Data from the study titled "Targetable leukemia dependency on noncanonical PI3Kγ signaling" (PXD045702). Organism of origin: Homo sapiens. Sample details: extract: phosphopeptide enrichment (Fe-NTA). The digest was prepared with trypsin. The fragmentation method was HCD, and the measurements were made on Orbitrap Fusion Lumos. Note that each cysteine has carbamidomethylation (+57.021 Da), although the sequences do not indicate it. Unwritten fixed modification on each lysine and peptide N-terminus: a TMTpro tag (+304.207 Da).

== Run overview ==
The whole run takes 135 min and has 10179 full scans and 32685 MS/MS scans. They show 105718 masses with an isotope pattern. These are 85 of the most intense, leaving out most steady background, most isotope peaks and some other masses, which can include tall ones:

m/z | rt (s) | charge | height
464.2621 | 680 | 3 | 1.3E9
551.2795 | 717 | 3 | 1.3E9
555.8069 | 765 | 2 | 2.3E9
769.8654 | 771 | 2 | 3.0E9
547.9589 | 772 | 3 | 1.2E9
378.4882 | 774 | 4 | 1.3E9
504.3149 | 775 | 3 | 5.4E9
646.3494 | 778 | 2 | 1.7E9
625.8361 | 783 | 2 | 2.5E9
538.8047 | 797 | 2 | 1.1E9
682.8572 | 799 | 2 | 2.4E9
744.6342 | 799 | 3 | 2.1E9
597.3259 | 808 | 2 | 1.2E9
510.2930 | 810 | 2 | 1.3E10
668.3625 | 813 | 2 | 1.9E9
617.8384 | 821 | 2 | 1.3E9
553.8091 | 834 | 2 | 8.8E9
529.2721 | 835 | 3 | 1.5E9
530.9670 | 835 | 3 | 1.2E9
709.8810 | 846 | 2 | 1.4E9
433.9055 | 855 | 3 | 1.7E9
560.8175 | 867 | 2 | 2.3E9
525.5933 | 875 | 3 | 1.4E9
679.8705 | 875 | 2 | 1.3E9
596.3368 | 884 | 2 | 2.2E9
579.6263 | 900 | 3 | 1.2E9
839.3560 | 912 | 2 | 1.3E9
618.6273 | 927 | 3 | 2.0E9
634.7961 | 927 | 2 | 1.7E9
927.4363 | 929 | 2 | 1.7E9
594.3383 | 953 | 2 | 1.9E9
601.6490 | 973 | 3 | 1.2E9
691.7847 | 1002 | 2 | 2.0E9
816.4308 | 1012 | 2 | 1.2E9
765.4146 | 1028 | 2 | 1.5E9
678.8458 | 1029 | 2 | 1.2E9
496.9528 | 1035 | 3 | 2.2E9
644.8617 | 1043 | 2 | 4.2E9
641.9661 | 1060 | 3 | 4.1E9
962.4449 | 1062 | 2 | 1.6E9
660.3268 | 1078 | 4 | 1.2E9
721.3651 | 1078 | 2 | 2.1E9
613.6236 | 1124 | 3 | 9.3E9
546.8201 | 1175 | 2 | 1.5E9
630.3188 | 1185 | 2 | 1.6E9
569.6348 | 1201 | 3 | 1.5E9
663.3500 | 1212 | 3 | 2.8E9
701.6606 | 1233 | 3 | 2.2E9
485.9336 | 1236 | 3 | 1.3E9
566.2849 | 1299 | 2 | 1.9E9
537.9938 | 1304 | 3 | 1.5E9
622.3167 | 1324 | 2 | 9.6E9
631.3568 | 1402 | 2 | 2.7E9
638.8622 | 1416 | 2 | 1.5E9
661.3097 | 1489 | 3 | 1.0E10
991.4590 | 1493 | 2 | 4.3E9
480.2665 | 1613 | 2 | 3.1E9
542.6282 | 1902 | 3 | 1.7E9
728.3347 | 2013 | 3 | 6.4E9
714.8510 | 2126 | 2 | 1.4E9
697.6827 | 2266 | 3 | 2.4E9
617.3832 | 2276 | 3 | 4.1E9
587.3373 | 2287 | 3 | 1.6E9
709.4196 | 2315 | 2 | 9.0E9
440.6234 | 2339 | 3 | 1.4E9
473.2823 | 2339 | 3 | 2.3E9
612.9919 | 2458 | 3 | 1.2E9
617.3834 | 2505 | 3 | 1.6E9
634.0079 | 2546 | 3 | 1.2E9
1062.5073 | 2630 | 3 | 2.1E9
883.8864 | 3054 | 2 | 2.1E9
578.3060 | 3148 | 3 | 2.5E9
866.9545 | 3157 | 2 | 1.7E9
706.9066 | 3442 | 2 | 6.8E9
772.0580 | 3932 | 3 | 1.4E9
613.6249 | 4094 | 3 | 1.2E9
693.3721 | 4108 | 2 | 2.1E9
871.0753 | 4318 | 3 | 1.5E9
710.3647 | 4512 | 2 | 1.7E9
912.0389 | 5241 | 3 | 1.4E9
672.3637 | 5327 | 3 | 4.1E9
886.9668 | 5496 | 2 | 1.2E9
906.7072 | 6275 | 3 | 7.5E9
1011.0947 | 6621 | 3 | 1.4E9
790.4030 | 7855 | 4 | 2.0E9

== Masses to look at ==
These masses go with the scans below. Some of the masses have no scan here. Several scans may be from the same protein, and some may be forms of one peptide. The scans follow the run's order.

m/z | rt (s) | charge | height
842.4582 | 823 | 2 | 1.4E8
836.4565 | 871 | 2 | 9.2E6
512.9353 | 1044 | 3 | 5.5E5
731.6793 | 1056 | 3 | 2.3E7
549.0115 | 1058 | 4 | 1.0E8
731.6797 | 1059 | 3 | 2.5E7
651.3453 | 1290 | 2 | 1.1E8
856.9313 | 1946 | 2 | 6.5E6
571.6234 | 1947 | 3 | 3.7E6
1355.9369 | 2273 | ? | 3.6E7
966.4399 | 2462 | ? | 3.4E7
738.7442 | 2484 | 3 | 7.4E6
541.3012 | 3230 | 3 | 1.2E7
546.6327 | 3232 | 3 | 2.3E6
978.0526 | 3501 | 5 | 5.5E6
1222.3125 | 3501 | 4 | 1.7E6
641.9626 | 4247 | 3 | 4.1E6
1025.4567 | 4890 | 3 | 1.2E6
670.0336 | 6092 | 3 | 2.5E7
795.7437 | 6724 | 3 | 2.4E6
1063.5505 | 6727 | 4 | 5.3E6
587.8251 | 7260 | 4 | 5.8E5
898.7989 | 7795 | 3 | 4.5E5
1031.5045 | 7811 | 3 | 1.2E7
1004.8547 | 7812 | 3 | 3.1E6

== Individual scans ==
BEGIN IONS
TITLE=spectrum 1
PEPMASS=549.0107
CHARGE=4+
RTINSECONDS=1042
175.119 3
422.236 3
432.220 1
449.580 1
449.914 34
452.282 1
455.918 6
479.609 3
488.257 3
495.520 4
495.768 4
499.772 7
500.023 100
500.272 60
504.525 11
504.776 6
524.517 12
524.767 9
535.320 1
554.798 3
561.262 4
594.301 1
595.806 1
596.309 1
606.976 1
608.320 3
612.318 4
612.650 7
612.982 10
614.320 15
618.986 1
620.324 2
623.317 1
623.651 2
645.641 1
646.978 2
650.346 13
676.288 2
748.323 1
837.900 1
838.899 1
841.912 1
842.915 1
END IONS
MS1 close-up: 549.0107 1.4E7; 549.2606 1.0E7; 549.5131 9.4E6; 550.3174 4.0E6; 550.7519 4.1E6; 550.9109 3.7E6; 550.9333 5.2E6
Fragment assignments:
y_1 175.119
y_7(3+) 422.236
y_3 432.220
b_1 452.282
parent-98(4+) 524.517
parent-98(4+) M+1 524.767
b_2-98 535.320
y_6(2+) 554.798
y_4 561.262
b_3-98 650.346
y_5 676.288
b_3 748.323
Potential peptides:
1. FT[+79.9663]DT[+79.9663]RKDEQER (confidence 90%)

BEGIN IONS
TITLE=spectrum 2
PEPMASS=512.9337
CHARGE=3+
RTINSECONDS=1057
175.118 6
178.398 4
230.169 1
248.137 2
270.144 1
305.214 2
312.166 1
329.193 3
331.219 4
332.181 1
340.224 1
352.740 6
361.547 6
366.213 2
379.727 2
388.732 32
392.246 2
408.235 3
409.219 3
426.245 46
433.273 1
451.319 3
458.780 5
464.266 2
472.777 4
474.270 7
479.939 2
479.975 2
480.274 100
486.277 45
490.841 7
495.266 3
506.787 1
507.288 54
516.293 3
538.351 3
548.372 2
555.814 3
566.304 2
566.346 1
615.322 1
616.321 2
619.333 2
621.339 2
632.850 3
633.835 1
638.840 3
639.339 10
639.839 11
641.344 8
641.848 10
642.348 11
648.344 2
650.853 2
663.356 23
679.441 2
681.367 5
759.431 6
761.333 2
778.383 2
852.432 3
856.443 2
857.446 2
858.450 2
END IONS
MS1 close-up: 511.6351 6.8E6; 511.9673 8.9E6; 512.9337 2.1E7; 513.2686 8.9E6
Fragment assignments:
y_1 175.118
y_5-98(2+) 248.137
tag ion 305.214
y_3-17 312.166
y_3 329.193
b_3(2+) 331.219
y_7-98(2+) 332.181
b_4-18(2+) 379.727
b_4(2+) 388.732
b_1 392.246
y_4-18 408.235
y_4-17 409.219
y_4 426.245
b_6-17(2+) 464.266
b_6(2+) 472.777
parent-98(3+) 480.274
y_5-98 495.266
b_7-98(2+) 507.288
b_8-98(2+) 555.814
y_6-98 566.304
b_10-98(2+) 632.850
y_7-98 663.356
b_4-17 759.431
y_7 761.333
y_8-98 778.383
Potential peptides:
1. SLRDPAS[+79.9663]PPGR (confidence 99%)

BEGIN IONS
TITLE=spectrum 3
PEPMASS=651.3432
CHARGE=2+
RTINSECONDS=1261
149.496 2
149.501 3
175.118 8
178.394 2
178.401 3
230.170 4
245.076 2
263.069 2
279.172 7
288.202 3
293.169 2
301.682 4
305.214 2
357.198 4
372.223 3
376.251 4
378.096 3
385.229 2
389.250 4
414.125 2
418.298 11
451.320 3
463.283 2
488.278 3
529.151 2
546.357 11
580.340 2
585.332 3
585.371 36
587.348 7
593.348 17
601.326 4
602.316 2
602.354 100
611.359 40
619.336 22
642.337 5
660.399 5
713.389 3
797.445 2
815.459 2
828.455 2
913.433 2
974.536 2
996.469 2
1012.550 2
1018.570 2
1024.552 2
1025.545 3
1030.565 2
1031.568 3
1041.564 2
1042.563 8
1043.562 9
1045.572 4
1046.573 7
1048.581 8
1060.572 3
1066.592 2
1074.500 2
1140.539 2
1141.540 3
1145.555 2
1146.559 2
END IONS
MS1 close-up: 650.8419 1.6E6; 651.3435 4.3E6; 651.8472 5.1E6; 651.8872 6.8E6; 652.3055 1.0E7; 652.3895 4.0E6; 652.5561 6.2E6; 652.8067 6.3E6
Fragment assignments:
y_1 175.118
y_2 288.202
tag ion 305.214
y_3-17 372.223
b_1 376.251
y_3 389.250
b_2 463.283
y_5 585.371
parent-98(2+) 602.354
b_4-98 619.336
parent-18(2+) 642.337
b_6-98 815.459
y_8-98 828.455
b_6 913.433
b_7-18 996.469
Potential peptides:
1. ASSS[+79.9663]PVTLR (confidence 85%)
2. ASS[+79.9663]SPVTLR (confidence 10%)

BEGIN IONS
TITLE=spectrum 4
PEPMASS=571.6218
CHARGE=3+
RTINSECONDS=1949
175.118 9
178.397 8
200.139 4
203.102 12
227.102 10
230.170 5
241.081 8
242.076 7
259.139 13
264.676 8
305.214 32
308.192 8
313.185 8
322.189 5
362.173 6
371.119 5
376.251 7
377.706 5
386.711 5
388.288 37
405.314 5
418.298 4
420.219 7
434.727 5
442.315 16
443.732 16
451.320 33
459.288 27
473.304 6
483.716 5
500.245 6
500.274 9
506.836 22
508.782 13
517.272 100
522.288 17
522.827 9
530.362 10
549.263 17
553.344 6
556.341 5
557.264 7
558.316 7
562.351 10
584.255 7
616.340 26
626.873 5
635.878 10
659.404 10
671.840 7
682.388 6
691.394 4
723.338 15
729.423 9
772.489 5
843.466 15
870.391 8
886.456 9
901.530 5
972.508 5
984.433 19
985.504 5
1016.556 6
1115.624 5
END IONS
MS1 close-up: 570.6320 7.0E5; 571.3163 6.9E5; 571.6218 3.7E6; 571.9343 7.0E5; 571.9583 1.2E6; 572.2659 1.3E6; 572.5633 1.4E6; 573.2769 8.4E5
Fragment assignments:
y_1 175.118
y_5(2+) 259.139
tag ion 305.214
b_1 376.251
y_4 420.219
b_2-98 459.288
y_5-17 500.245
y_5 517.272
b_3-98 556.341
b_2 557.264
y_6 616.340
b_4-18 723.338
y_7 729.423
y_8 843.466
b_5 870.391
b_6-98 886.456
y_9 972.508
b_6 984.433
Potential peptides:
1. AT[+79.9663]PSENLVPSSAR (confidence 99%)

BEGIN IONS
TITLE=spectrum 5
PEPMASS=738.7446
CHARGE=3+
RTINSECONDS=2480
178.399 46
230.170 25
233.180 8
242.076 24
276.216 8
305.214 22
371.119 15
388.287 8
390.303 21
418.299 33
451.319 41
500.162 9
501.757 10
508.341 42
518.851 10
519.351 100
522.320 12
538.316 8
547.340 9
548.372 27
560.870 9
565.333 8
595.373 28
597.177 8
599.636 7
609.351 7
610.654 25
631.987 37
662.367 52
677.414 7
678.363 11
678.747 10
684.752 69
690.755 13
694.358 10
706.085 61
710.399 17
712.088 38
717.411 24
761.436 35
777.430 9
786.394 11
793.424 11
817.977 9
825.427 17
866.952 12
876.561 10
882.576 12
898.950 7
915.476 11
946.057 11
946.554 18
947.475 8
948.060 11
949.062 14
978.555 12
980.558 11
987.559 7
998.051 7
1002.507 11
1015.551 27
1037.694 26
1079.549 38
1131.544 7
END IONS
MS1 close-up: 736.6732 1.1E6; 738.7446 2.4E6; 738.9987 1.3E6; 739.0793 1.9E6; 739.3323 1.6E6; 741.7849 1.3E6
Fragment assignments:
tag ion 305.214
a_1 390.303
b_1 418.299
y_1 451.319
y_4(2+) 519.351
y_5-98(2+) 560.870
b_2 565.333
parent-98(3+) 706.085
parent-64(3+) 717.411
y_4 1037.694
b_7-98 1079.549
Potential peptides:
1. IM[+15.9949]GPNYT[+79.9663]PGKK (confidence 98%)

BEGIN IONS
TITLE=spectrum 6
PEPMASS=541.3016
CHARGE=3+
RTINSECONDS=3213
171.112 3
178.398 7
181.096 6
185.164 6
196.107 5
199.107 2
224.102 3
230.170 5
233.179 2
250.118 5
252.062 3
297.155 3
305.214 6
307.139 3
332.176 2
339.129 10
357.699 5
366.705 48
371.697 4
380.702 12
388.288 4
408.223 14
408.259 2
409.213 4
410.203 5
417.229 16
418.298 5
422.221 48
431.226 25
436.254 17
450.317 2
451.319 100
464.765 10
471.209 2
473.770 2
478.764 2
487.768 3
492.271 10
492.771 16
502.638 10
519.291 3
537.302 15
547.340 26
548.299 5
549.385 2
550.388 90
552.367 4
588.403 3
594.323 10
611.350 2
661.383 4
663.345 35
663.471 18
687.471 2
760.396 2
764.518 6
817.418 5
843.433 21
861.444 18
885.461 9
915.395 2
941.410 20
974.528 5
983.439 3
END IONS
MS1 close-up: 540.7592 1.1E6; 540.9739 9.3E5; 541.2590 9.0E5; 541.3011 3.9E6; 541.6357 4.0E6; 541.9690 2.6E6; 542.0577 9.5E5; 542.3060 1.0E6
Fragment assignments:
int. PT-28 171.112
int. PT-18 181.096
int. PT 199.107
tag ion 305.214
a_1 408.259
b_1 436.254
y_1 451.319
b_2-18 519.291
b_2 537.302
y_2 550.388
b_3 594.323
b_4-98 663.345
y_3 663.471
b_5-98 760.396
y_4 764.518
b_6-98 861.444
b_6-18 941.410
b_7-98 974.528
Potential peptides:
1. MTGS[+79.9663]PTLVK (confidence 99%)

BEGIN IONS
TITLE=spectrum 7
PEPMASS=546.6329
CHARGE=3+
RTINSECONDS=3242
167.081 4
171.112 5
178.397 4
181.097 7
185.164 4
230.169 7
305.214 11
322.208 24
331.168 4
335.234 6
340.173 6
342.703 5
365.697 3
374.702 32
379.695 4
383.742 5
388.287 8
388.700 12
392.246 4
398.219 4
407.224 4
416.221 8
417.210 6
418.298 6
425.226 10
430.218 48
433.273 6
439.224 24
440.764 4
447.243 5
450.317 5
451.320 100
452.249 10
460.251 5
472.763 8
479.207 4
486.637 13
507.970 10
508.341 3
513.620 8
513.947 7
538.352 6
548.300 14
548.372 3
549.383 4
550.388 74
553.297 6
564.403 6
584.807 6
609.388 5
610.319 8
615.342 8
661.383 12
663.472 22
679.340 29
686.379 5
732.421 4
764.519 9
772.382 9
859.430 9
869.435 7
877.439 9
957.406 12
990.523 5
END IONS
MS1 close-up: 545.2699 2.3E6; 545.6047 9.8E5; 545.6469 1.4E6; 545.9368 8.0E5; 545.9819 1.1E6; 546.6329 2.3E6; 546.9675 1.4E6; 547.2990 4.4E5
Relative to scan 6, the neutral mass is about 15.99 Da heavier. Recurring here: that scan's y_1, y_2, y_3 and y_4. Moved by the same mass: scan 6's b_1 to 452.249, b_2 to 553.297, b_3 to 610.319.
Fragment assignments:
tag ion 305.214
y_1 451.320
b_1 452.249
y_2 550.388
b_2 553.297
b_3 610.319
y_3 663.472
b_4-98 679.340
y_4 764.519
b_6-98 877.439
b_6-18 957.406
b_7-98 990.523
Potential peptides:
1. M[+15.9949]TGS[+79.9663]PTLVK (confidence 99%)

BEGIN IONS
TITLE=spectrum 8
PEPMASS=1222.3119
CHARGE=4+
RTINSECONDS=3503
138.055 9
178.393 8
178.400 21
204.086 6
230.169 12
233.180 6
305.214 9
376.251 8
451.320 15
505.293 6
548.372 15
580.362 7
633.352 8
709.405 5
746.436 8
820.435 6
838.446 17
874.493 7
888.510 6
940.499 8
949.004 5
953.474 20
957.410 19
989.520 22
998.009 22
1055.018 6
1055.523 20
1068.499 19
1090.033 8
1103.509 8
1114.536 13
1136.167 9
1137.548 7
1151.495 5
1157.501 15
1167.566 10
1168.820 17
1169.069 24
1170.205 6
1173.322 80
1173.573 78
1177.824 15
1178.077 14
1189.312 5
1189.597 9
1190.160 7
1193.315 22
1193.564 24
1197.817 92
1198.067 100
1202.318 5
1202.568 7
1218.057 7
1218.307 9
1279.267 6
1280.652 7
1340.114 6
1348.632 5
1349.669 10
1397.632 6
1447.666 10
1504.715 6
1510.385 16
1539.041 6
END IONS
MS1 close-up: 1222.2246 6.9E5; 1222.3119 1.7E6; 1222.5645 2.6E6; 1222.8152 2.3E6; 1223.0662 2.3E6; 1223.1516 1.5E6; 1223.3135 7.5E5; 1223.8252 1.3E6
Fragment assignments:
tag ion 305.214
b_1 376.251
y_1 451.320
b_2 505.293
y_2 580.362
b_3 633.352
y_3 709.405
b_4 746.436
y_4-18 820.435
y_4 838.446
b_5 874.493
b_11(2+) 940.499
y_11-98(2+) 949.004
y_5 953.474
b_6 989.520
b_12(2+) 998.009
y_12(2+) 1055.018
b_13(2+) 1055.523
y_6 1068.499
b_14-98(2+) 1090.033
y_7 1167.566
b_8 1189.597
parent-98(4+) 1197.817
parent-98(4+) M+1 1198.067
parent-17(4+) 1218.057
parent-17(4+) M+1 1218.307
y_8 1280.652
y_17-98(2+) 1340.114
y_9-98 1349.669
b_19-98(2+) 1397.632
Potential peptides:
1. AEQLQDAEEEKDDS[+79.9663]NEEENKDS[+79.9663]LVDDEEEK (confidence 99%)

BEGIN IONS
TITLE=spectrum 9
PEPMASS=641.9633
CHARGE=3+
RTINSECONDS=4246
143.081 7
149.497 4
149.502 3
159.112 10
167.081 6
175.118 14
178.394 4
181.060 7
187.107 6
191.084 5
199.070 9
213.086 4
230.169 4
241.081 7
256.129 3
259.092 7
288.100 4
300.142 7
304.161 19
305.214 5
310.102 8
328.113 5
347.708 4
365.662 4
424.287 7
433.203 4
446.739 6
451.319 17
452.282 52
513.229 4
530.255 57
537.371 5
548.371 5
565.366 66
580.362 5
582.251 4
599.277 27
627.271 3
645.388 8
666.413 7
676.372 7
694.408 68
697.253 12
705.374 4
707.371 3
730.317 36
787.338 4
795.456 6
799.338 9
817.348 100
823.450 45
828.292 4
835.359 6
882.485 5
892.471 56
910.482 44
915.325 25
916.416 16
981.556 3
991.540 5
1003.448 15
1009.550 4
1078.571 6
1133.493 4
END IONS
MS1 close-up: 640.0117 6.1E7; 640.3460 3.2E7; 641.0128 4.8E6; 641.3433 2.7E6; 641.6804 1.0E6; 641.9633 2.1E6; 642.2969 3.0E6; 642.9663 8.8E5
Fragment assignments:
int. SV-28 159.112
y_1 175.118
int. SV 187.107
int. EE-18 241.081
int. EE 259.092
y_5-98(2+) 300.142
y_2 304.161
tag ion 305.214
y_6-98(2+) 365.662
a_1 424.287
y_3 433.203
b_1 452.282
y_4-17 513.229
y_4 530.255
a_2 537.371
b_2 565.366
y_5-98 599.277
a_3 666.413
b_3 694.408
y_5 697.253
y_6-98 730.317
a_4 795.456
y_7-98 817.348
b_4 823.450
y_6 828.292
a_5 882.485
b_5-18 892.471
b_5 910.482
y_7 915.325
y_8-98 916.416
a_6 981.556
b_6-18 991.540
y_9-98 1003.448
b_6 1009.550
b_7-18 1078.571
Potential peptides:
1. FLEESVSMS[+79.9663]PEER (confidence 99%)

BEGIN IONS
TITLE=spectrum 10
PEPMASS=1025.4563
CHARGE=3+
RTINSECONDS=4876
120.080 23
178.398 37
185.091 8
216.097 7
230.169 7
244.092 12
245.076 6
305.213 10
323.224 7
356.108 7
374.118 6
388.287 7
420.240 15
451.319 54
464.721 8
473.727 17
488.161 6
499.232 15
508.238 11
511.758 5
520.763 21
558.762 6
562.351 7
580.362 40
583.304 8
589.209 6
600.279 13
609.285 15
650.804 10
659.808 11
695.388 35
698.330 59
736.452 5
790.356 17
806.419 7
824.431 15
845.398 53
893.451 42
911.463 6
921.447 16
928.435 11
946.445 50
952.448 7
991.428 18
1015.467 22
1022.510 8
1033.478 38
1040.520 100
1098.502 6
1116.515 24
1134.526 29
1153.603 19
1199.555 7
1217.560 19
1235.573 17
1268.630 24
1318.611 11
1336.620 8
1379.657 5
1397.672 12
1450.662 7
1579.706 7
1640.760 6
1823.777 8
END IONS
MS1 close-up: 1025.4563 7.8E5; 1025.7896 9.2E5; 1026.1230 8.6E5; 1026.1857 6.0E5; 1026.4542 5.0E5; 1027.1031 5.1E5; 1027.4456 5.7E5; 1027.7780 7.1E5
Fragment assignments:
immonium F 120.080
int. TN 216.097
int. NE 244.092
int. ED 245.076
tag ion 305.213
int. EED-18 356.108
int. EED 374.118
b_1 420.240
y_1 451.319
int. NEED 488.161
y_6-98(2+) 520.763
y_2-18 562.351
y_2 580.362
b_2 583.304
y_3 695.388
b_3 698.330
y_4-18 806.419
y_4 824.431
b_4 845.398
y_5-98 893.451
b_5-18 928.435
b_5 946.445
y_5 991.428
b_6-18 1015.467
b_6 1033.478
y_6-98 1040.520
b_7-18 1116.515
b_7 1134.526
y_7-98 1153.603
b_8-18 1217.560
b_8 1235.573
y_8-98 1268.630
b_9-18 1318.611
b_9 1336.620
y_9-98 1397.672
b_10 1450.662
b_11 1579.706
y_11-98 1640.760
b_13 1823.777
Potential peptides:
1. DYDFTSTTTNEEDLFS[+79.9663]EDEK (confidence 99%)

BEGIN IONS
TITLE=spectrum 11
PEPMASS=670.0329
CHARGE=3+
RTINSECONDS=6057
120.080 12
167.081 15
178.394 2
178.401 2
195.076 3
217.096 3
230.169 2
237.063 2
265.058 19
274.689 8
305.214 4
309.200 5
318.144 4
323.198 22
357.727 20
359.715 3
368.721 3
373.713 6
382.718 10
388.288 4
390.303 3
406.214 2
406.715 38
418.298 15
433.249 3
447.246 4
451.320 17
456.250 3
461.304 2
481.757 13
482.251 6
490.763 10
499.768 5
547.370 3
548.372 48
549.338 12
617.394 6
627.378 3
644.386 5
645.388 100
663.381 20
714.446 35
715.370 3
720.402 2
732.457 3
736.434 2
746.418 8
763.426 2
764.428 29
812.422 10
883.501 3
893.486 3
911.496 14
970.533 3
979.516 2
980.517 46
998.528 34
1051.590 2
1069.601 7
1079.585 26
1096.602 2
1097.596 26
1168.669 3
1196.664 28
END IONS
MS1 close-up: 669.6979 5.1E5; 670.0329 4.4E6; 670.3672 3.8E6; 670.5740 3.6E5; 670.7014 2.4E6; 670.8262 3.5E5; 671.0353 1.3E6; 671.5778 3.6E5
Fragment assignments:
immonium F 120.080
int. PS[+79.9663]-28 237.063
int. PS[+79.9663] 265.058
y_2(2+) 274.689
tag ion 305.214
y_3-98(2+) 309.200
y_4-98(2+) 357.727
a_1 390.303
y_4(2+) 406.715
b_1 418.298
y_5-18(2+) 447.246
y_1 451.320
y_5(2+) 456.250
y_2 548.372
b_2 549.338
y_3-98 617.394
b_3 663.381
y_4-98 714.446
y_3 715.370
a_4 736.434
b_4-18 746.418
b_4 764.428
y_4 812.422
a_5 883.501
b_5-18 893.486
b_5 911.496
a_6 970.533
b_6-18 980.517
b_6 998.528
a_7 1069.601
b_7-18 1079.585
b_7 1097.596
a_8 1168.669
b_8 1196.664
Potential peptides:
1. IMNTFSVVPS[+79.9663]PK (confidence 99%)

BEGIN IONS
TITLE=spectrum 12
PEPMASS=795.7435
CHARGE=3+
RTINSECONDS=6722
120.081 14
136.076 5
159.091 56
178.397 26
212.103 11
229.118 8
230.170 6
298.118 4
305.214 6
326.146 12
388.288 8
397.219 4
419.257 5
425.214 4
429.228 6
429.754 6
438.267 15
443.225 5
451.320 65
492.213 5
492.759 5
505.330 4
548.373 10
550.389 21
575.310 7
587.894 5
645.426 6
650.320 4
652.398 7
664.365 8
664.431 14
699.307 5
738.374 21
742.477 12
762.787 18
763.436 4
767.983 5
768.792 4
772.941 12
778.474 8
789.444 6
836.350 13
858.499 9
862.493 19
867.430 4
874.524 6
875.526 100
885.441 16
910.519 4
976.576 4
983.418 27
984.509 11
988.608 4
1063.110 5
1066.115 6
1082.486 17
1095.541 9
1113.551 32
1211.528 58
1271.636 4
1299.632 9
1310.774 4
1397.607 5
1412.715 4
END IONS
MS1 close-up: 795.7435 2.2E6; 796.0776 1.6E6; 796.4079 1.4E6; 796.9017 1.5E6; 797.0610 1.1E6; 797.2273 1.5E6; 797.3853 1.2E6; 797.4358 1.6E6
Fragment assignments:
immonium F 120.081
immonium Y 136.076
immonium W 159.091
int. PN 212.103
int. VE 229.118
tag ion 305.214
int. PNN 326.146
b_1 419.257
int. PNNV 425.214
y_5-17(2+) 429.754
y_5(2+) 438.267
y_1 451.320
y_2 550.389
b_3-98 575.310
y_3 664.431
b_4-98 738.374
y_4 778.474
b_4 836.350
y_5-17 858.499
y_5 875.526
b_5-98 885.441
b_5 983.418
b_6-98 984.509
y_6 988.608
b_6 1082.486
b_7-98 1113.551
b_7 1211.528
b_8-98 1299.632
b_8 1397.607
b_9-98 1412.715
Potential peptides:
1. NSS[+79.9663]YFVEWIPNNVK (confidence 50%)
2. NS[+79.9663]SYFVEWIPNNVK (confidence 50%)

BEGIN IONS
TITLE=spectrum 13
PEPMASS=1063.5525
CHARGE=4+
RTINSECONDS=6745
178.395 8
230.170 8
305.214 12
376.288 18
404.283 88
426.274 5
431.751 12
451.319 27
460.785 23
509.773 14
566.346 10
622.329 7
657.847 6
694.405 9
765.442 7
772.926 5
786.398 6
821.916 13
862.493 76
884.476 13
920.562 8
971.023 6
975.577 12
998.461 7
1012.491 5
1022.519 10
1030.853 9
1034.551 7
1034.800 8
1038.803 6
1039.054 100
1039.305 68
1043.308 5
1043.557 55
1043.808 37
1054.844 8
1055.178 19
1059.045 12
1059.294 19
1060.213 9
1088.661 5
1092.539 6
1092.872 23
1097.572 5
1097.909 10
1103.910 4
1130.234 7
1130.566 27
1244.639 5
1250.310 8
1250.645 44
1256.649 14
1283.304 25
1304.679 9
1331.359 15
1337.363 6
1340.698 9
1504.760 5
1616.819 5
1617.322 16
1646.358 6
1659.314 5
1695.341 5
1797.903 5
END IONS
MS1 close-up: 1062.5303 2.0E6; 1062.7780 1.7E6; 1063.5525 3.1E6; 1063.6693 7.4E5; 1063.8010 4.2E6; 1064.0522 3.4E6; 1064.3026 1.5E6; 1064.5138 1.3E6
Fragment assignments: no assignments
Potential peptides: no reliable match

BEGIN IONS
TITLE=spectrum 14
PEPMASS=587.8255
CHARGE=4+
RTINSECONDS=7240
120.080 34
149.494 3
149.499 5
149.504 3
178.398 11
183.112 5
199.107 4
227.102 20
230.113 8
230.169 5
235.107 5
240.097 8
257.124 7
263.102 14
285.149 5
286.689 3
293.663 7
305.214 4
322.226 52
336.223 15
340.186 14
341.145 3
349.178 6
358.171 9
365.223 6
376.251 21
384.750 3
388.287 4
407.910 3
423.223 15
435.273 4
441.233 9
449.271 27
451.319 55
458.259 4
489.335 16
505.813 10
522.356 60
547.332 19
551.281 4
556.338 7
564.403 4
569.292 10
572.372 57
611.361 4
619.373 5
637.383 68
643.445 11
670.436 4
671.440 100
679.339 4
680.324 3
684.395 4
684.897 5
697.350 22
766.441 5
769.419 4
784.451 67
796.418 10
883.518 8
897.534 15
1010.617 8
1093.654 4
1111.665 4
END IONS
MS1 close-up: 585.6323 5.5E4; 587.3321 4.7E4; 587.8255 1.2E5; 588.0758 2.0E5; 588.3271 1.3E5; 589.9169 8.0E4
Fragment assignments:
immonium F 120.080
int. PE-28 199.107
int. PE 227.102
int. TQ 230.113
int. FD-28 235.107
int. QQ 257.124
int. FD 263.102
tag ion 305.214
int. PEL 340.186
int. TQQ 358.171
b_1 376.251
int. PELT 441.233
y_1 451.319
b_2 489.335
y_2 522.356
int. PELTQ 569.292
b_3-98 572.372
y_3-18 619.373
y_3 637.383
b_4-98 671.440
int. PELTQQ 697.350
y_4-18 766.441
b_4 769.419
y_4 784.451
y_5 883.518
b_6-98 897.534
b_7-98 1010.617
b_8-98 1111.665
Potential peptides:
1. ALT[+79.9663]VPELTQQVFDAK (confidence 99%)

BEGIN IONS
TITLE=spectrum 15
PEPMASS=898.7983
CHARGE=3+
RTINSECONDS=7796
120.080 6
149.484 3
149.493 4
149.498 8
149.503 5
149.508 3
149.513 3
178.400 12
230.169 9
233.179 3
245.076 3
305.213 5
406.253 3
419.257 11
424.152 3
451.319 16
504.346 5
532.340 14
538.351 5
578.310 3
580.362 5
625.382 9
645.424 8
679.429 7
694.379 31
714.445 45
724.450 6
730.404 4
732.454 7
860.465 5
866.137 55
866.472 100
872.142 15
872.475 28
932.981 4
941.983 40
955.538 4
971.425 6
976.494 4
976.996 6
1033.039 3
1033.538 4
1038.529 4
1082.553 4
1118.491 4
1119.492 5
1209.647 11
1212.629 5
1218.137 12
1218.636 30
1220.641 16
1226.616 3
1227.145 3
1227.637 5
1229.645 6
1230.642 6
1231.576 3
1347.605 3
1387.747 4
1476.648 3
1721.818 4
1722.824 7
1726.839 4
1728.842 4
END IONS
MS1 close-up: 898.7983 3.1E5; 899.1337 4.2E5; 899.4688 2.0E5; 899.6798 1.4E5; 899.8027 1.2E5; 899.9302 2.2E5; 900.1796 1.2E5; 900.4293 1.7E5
Fragment assignments:
immonium F 120.080
tag ion 305.213
b_1 419.257
y_1 451.319
a_2 504.346
b_2 532.340
y_2 580.362
b_3 645.424
y_3 679.429
y_8(2+) 694.379
b_4-98 714.445
parent-98(3+) 866.137
parent-98(3+) M+1 866.472
y_12-18(2+) 932.981
y_12(2+) 941.983
y_5 955.538
y_13-98(2+) 976.494
y_13-98(2+) M+1 976.996
y_14-98(2+) 1033.039
y_14-98(2+) M+1 1033.538
b_8-98 1209.647
y_8 1387.747
b_11-18 1721.818
b_11-17 1722.824
Potential peptides:
1. NIIS[+79.9663]PPWDFREFEVEK (confidence 99%)

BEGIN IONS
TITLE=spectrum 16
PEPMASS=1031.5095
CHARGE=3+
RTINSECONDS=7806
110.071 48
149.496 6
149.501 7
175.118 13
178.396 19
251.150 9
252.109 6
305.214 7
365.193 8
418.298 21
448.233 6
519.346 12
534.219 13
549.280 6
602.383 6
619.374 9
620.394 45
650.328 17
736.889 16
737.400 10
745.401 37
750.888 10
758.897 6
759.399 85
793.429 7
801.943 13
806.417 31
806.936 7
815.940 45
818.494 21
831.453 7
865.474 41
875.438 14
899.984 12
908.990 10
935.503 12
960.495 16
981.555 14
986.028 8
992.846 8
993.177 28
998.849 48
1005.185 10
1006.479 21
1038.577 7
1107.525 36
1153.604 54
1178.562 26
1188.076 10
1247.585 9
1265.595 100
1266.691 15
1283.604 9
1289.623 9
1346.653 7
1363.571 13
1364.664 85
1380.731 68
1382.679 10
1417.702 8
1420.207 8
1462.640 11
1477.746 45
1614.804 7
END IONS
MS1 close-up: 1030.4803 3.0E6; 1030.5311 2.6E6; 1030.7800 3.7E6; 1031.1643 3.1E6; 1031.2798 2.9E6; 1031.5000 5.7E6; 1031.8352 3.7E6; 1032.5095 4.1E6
Fragment assignments:
immonium H 110.071
y_1 175.118
int. HL 251.150
int. NH 252.109
tag ion 305.214
int. LNH 365.193
b_1 418.298
y_3 448.233
b_2 519.346
int. PTYGD 534.219
y_4 549.280
b_3-18 602.383
b_3 620.394
y_5 650.328
b_11-17(2+) 750.888
b_11(2+) 759.399
y_7 806.417
b_12-18(2+) 806.936
b_12(2+) 815.940
b_5 818.494
b_13(2+) 865.474
y_8-98 875.438
b_14-18(2+) 899.984
b_14(2+) 908.990
b_15-18(2+) 935.503
b_6 981.555
b_16-18(2+) 986.028
parent-98(3+) 998.849
y_9-98 1006.479
b_7 1038.577
y_10-98 1107.525
b_8 1153.604
y_11-98 1178.562
y_22-98(2+) 1188.076
y_12-98 1265.595
b_9 1266.691
y_12 1363.571
y_13-98 1364.664
b_10 1380.731
y_13 1462.640
y_14-98 1477.746
y_15-98 1614.804
Potential peptides:
1. LTTPTYGDLNHLVSATMS[+79.9663]GVTTCLR (confidence 99%)

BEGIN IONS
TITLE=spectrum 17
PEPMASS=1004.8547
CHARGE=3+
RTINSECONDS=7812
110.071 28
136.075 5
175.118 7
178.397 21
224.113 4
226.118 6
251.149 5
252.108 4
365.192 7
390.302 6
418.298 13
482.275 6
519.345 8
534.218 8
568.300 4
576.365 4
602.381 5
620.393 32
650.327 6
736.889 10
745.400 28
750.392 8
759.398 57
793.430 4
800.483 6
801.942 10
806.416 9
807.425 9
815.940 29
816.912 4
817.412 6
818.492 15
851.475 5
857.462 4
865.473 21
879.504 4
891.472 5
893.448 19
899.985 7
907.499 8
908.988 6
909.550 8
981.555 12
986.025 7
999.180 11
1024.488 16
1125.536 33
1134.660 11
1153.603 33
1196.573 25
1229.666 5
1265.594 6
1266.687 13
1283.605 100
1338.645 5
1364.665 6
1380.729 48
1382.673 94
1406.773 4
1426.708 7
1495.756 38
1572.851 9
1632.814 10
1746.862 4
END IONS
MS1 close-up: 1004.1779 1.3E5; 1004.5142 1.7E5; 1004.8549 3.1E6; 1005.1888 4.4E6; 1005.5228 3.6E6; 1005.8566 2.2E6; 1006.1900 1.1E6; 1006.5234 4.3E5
Against scan 16, the neutral mass is about 79.96 Da lighter. Recurring here: that scan's b_10, b_11(2+), b_12(2+), b_13(2+), b_14(2+), y_1, y_5 and y_7. Shifted by that mass: scan 16's y_12 to 1283.605, y_13 to 1382.673.
Fragment assignments:
immonium H 110.071
immonium Y 136.075
y_1 175.118
int. NH-28 224.113
int. HL 251.149
int. NH 252.108
int. LNH 365.192
a_1 390.302
b_1 418.298
b_2 519.345
int. PTYGD 534.218
b_3-18 602.381
b_3 620.393
y_5 650.327
b_11-18(2+) 750.392
b_11(2+) 759.398
b_5-18 800.483
y_7 806.416
b_12-17(2+) 807.425
b_12(2+) 815.940
y_15(2+) 816.912
y_15(2+) M+1 817.412
b_5 818.492
b_13(2+) 865.473
y_8 893.448
b_14-18(2+) 899.985
b_14(2+) 908.988
b_6 981.555
b_16-18(2+) 986.025
parent-17(3+) 999.180
y_9 1024.488
y_10 1125.536
b_8 1153.603
y_11 1196.573
y_12-18 1265.594
b_9 1266.687
y_12 1283.605
y_13-18 1364.665
b_10 1380.729
y_13 1382.673
y_14 1495.756
y_15 1632.814
y_16 1746.862
Potential peptides:
1. LTTPTYGDLNHLVSATMSGVTTCLR (confidence 99%)

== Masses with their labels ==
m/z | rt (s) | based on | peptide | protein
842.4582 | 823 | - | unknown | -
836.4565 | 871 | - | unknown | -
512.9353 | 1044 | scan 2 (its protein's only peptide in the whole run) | SLRDPAS[+79.9663]PPGR | DENND4B (rests on one peptide)
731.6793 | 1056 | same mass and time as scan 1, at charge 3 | FT[+79.9663]DT[+79.9663]RKDEQER | EEF2
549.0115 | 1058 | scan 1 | FT[+79.9663]DT[+79.9663]RKDEQER | EEF2
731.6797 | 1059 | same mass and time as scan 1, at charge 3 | FT[+79.9663]DT[+79.9663]RKDEQER | EEF2
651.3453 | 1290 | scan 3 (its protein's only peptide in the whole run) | ASSS[+79.9663]PVTLR (site uncertain) | SLA (rests on one peptide)
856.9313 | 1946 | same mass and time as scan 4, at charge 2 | AT[+79.9663]PSENLVPSSAR | CPSF7
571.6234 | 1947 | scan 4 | AT[+79.9663]PSENLVPSSAR | CPSF7
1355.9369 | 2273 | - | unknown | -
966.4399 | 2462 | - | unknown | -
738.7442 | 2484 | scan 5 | IM[+15.9949]GPNYT[+79.9663]PGKK | EEF2
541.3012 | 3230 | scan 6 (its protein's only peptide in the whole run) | MTGS[+79.9663]PTLVK | FOXP4 (rests on one peptide)
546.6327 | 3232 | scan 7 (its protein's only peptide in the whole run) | M[+15.9949]TGS[+79.9663]PTLVK | FOXP4 (rests on one peptide)
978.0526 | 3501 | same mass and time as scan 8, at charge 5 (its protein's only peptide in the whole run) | AEQLQDAEEEKDDS[+79.9663]NEEENKDS[+79.9663]LVDDEEEK | TMX4 (rests on one peptide)
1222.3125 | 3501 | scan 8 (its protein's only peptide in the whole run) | AEQLQDAEEEKDDS[+79.9663]NEEENKDS[+79.9663]LVDDEEEK | TMX4 (rests on one peptide)
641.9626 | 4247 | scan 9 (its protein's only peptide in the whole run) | FLEESVSMS[+79.9663]PEER | UCHL3 (rests on one peptide)
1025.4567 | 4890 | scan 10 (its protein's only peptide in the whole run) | DYDFTSTTTNEEDLFS[+79.9663]EDEK | ATG4C (rests on one peptide)
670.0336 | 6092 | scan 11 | IMNTFSVVPS[+79.9663]PK | TUBB (or a close relative)
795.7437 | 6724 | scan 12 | NSS[+79.9663]YFVEWIPNNVK (site uncertain) | TUBB (or a close relative)
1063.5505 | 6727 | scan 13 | unknown | -
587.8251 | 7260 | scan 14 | ALT[+79.9663]VPELTQQVFDAK | TUBB
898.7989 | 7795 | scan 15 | NIIS[+79.9663]PPWDFREFEVEK | CDC16
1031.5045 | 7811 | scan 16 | LTTPTYGDLNHLVSATMS[+79.9663]GVTTCLR | TUBB (or a close relative)
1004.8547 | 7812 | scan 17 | LTTPTYGDLNHLVSATMSGVTTCLR | TUBB (or a close relative)

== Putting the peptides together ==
- Scans 1 and 5: 2 peptides of Elongation factor 2 (EEF2, P13639). These scans cover residues 56-66 and 429-439 of its 858 residues.
- Scans 11, 12, 14, 16 and 17: 4 peptides of Tubulin beta chain (TUBB, P07437). These scans cover residues 163-174, 217-241, 283-297 and 337-350 of its 444 residues. 3 of the peptides could also come from a close relative.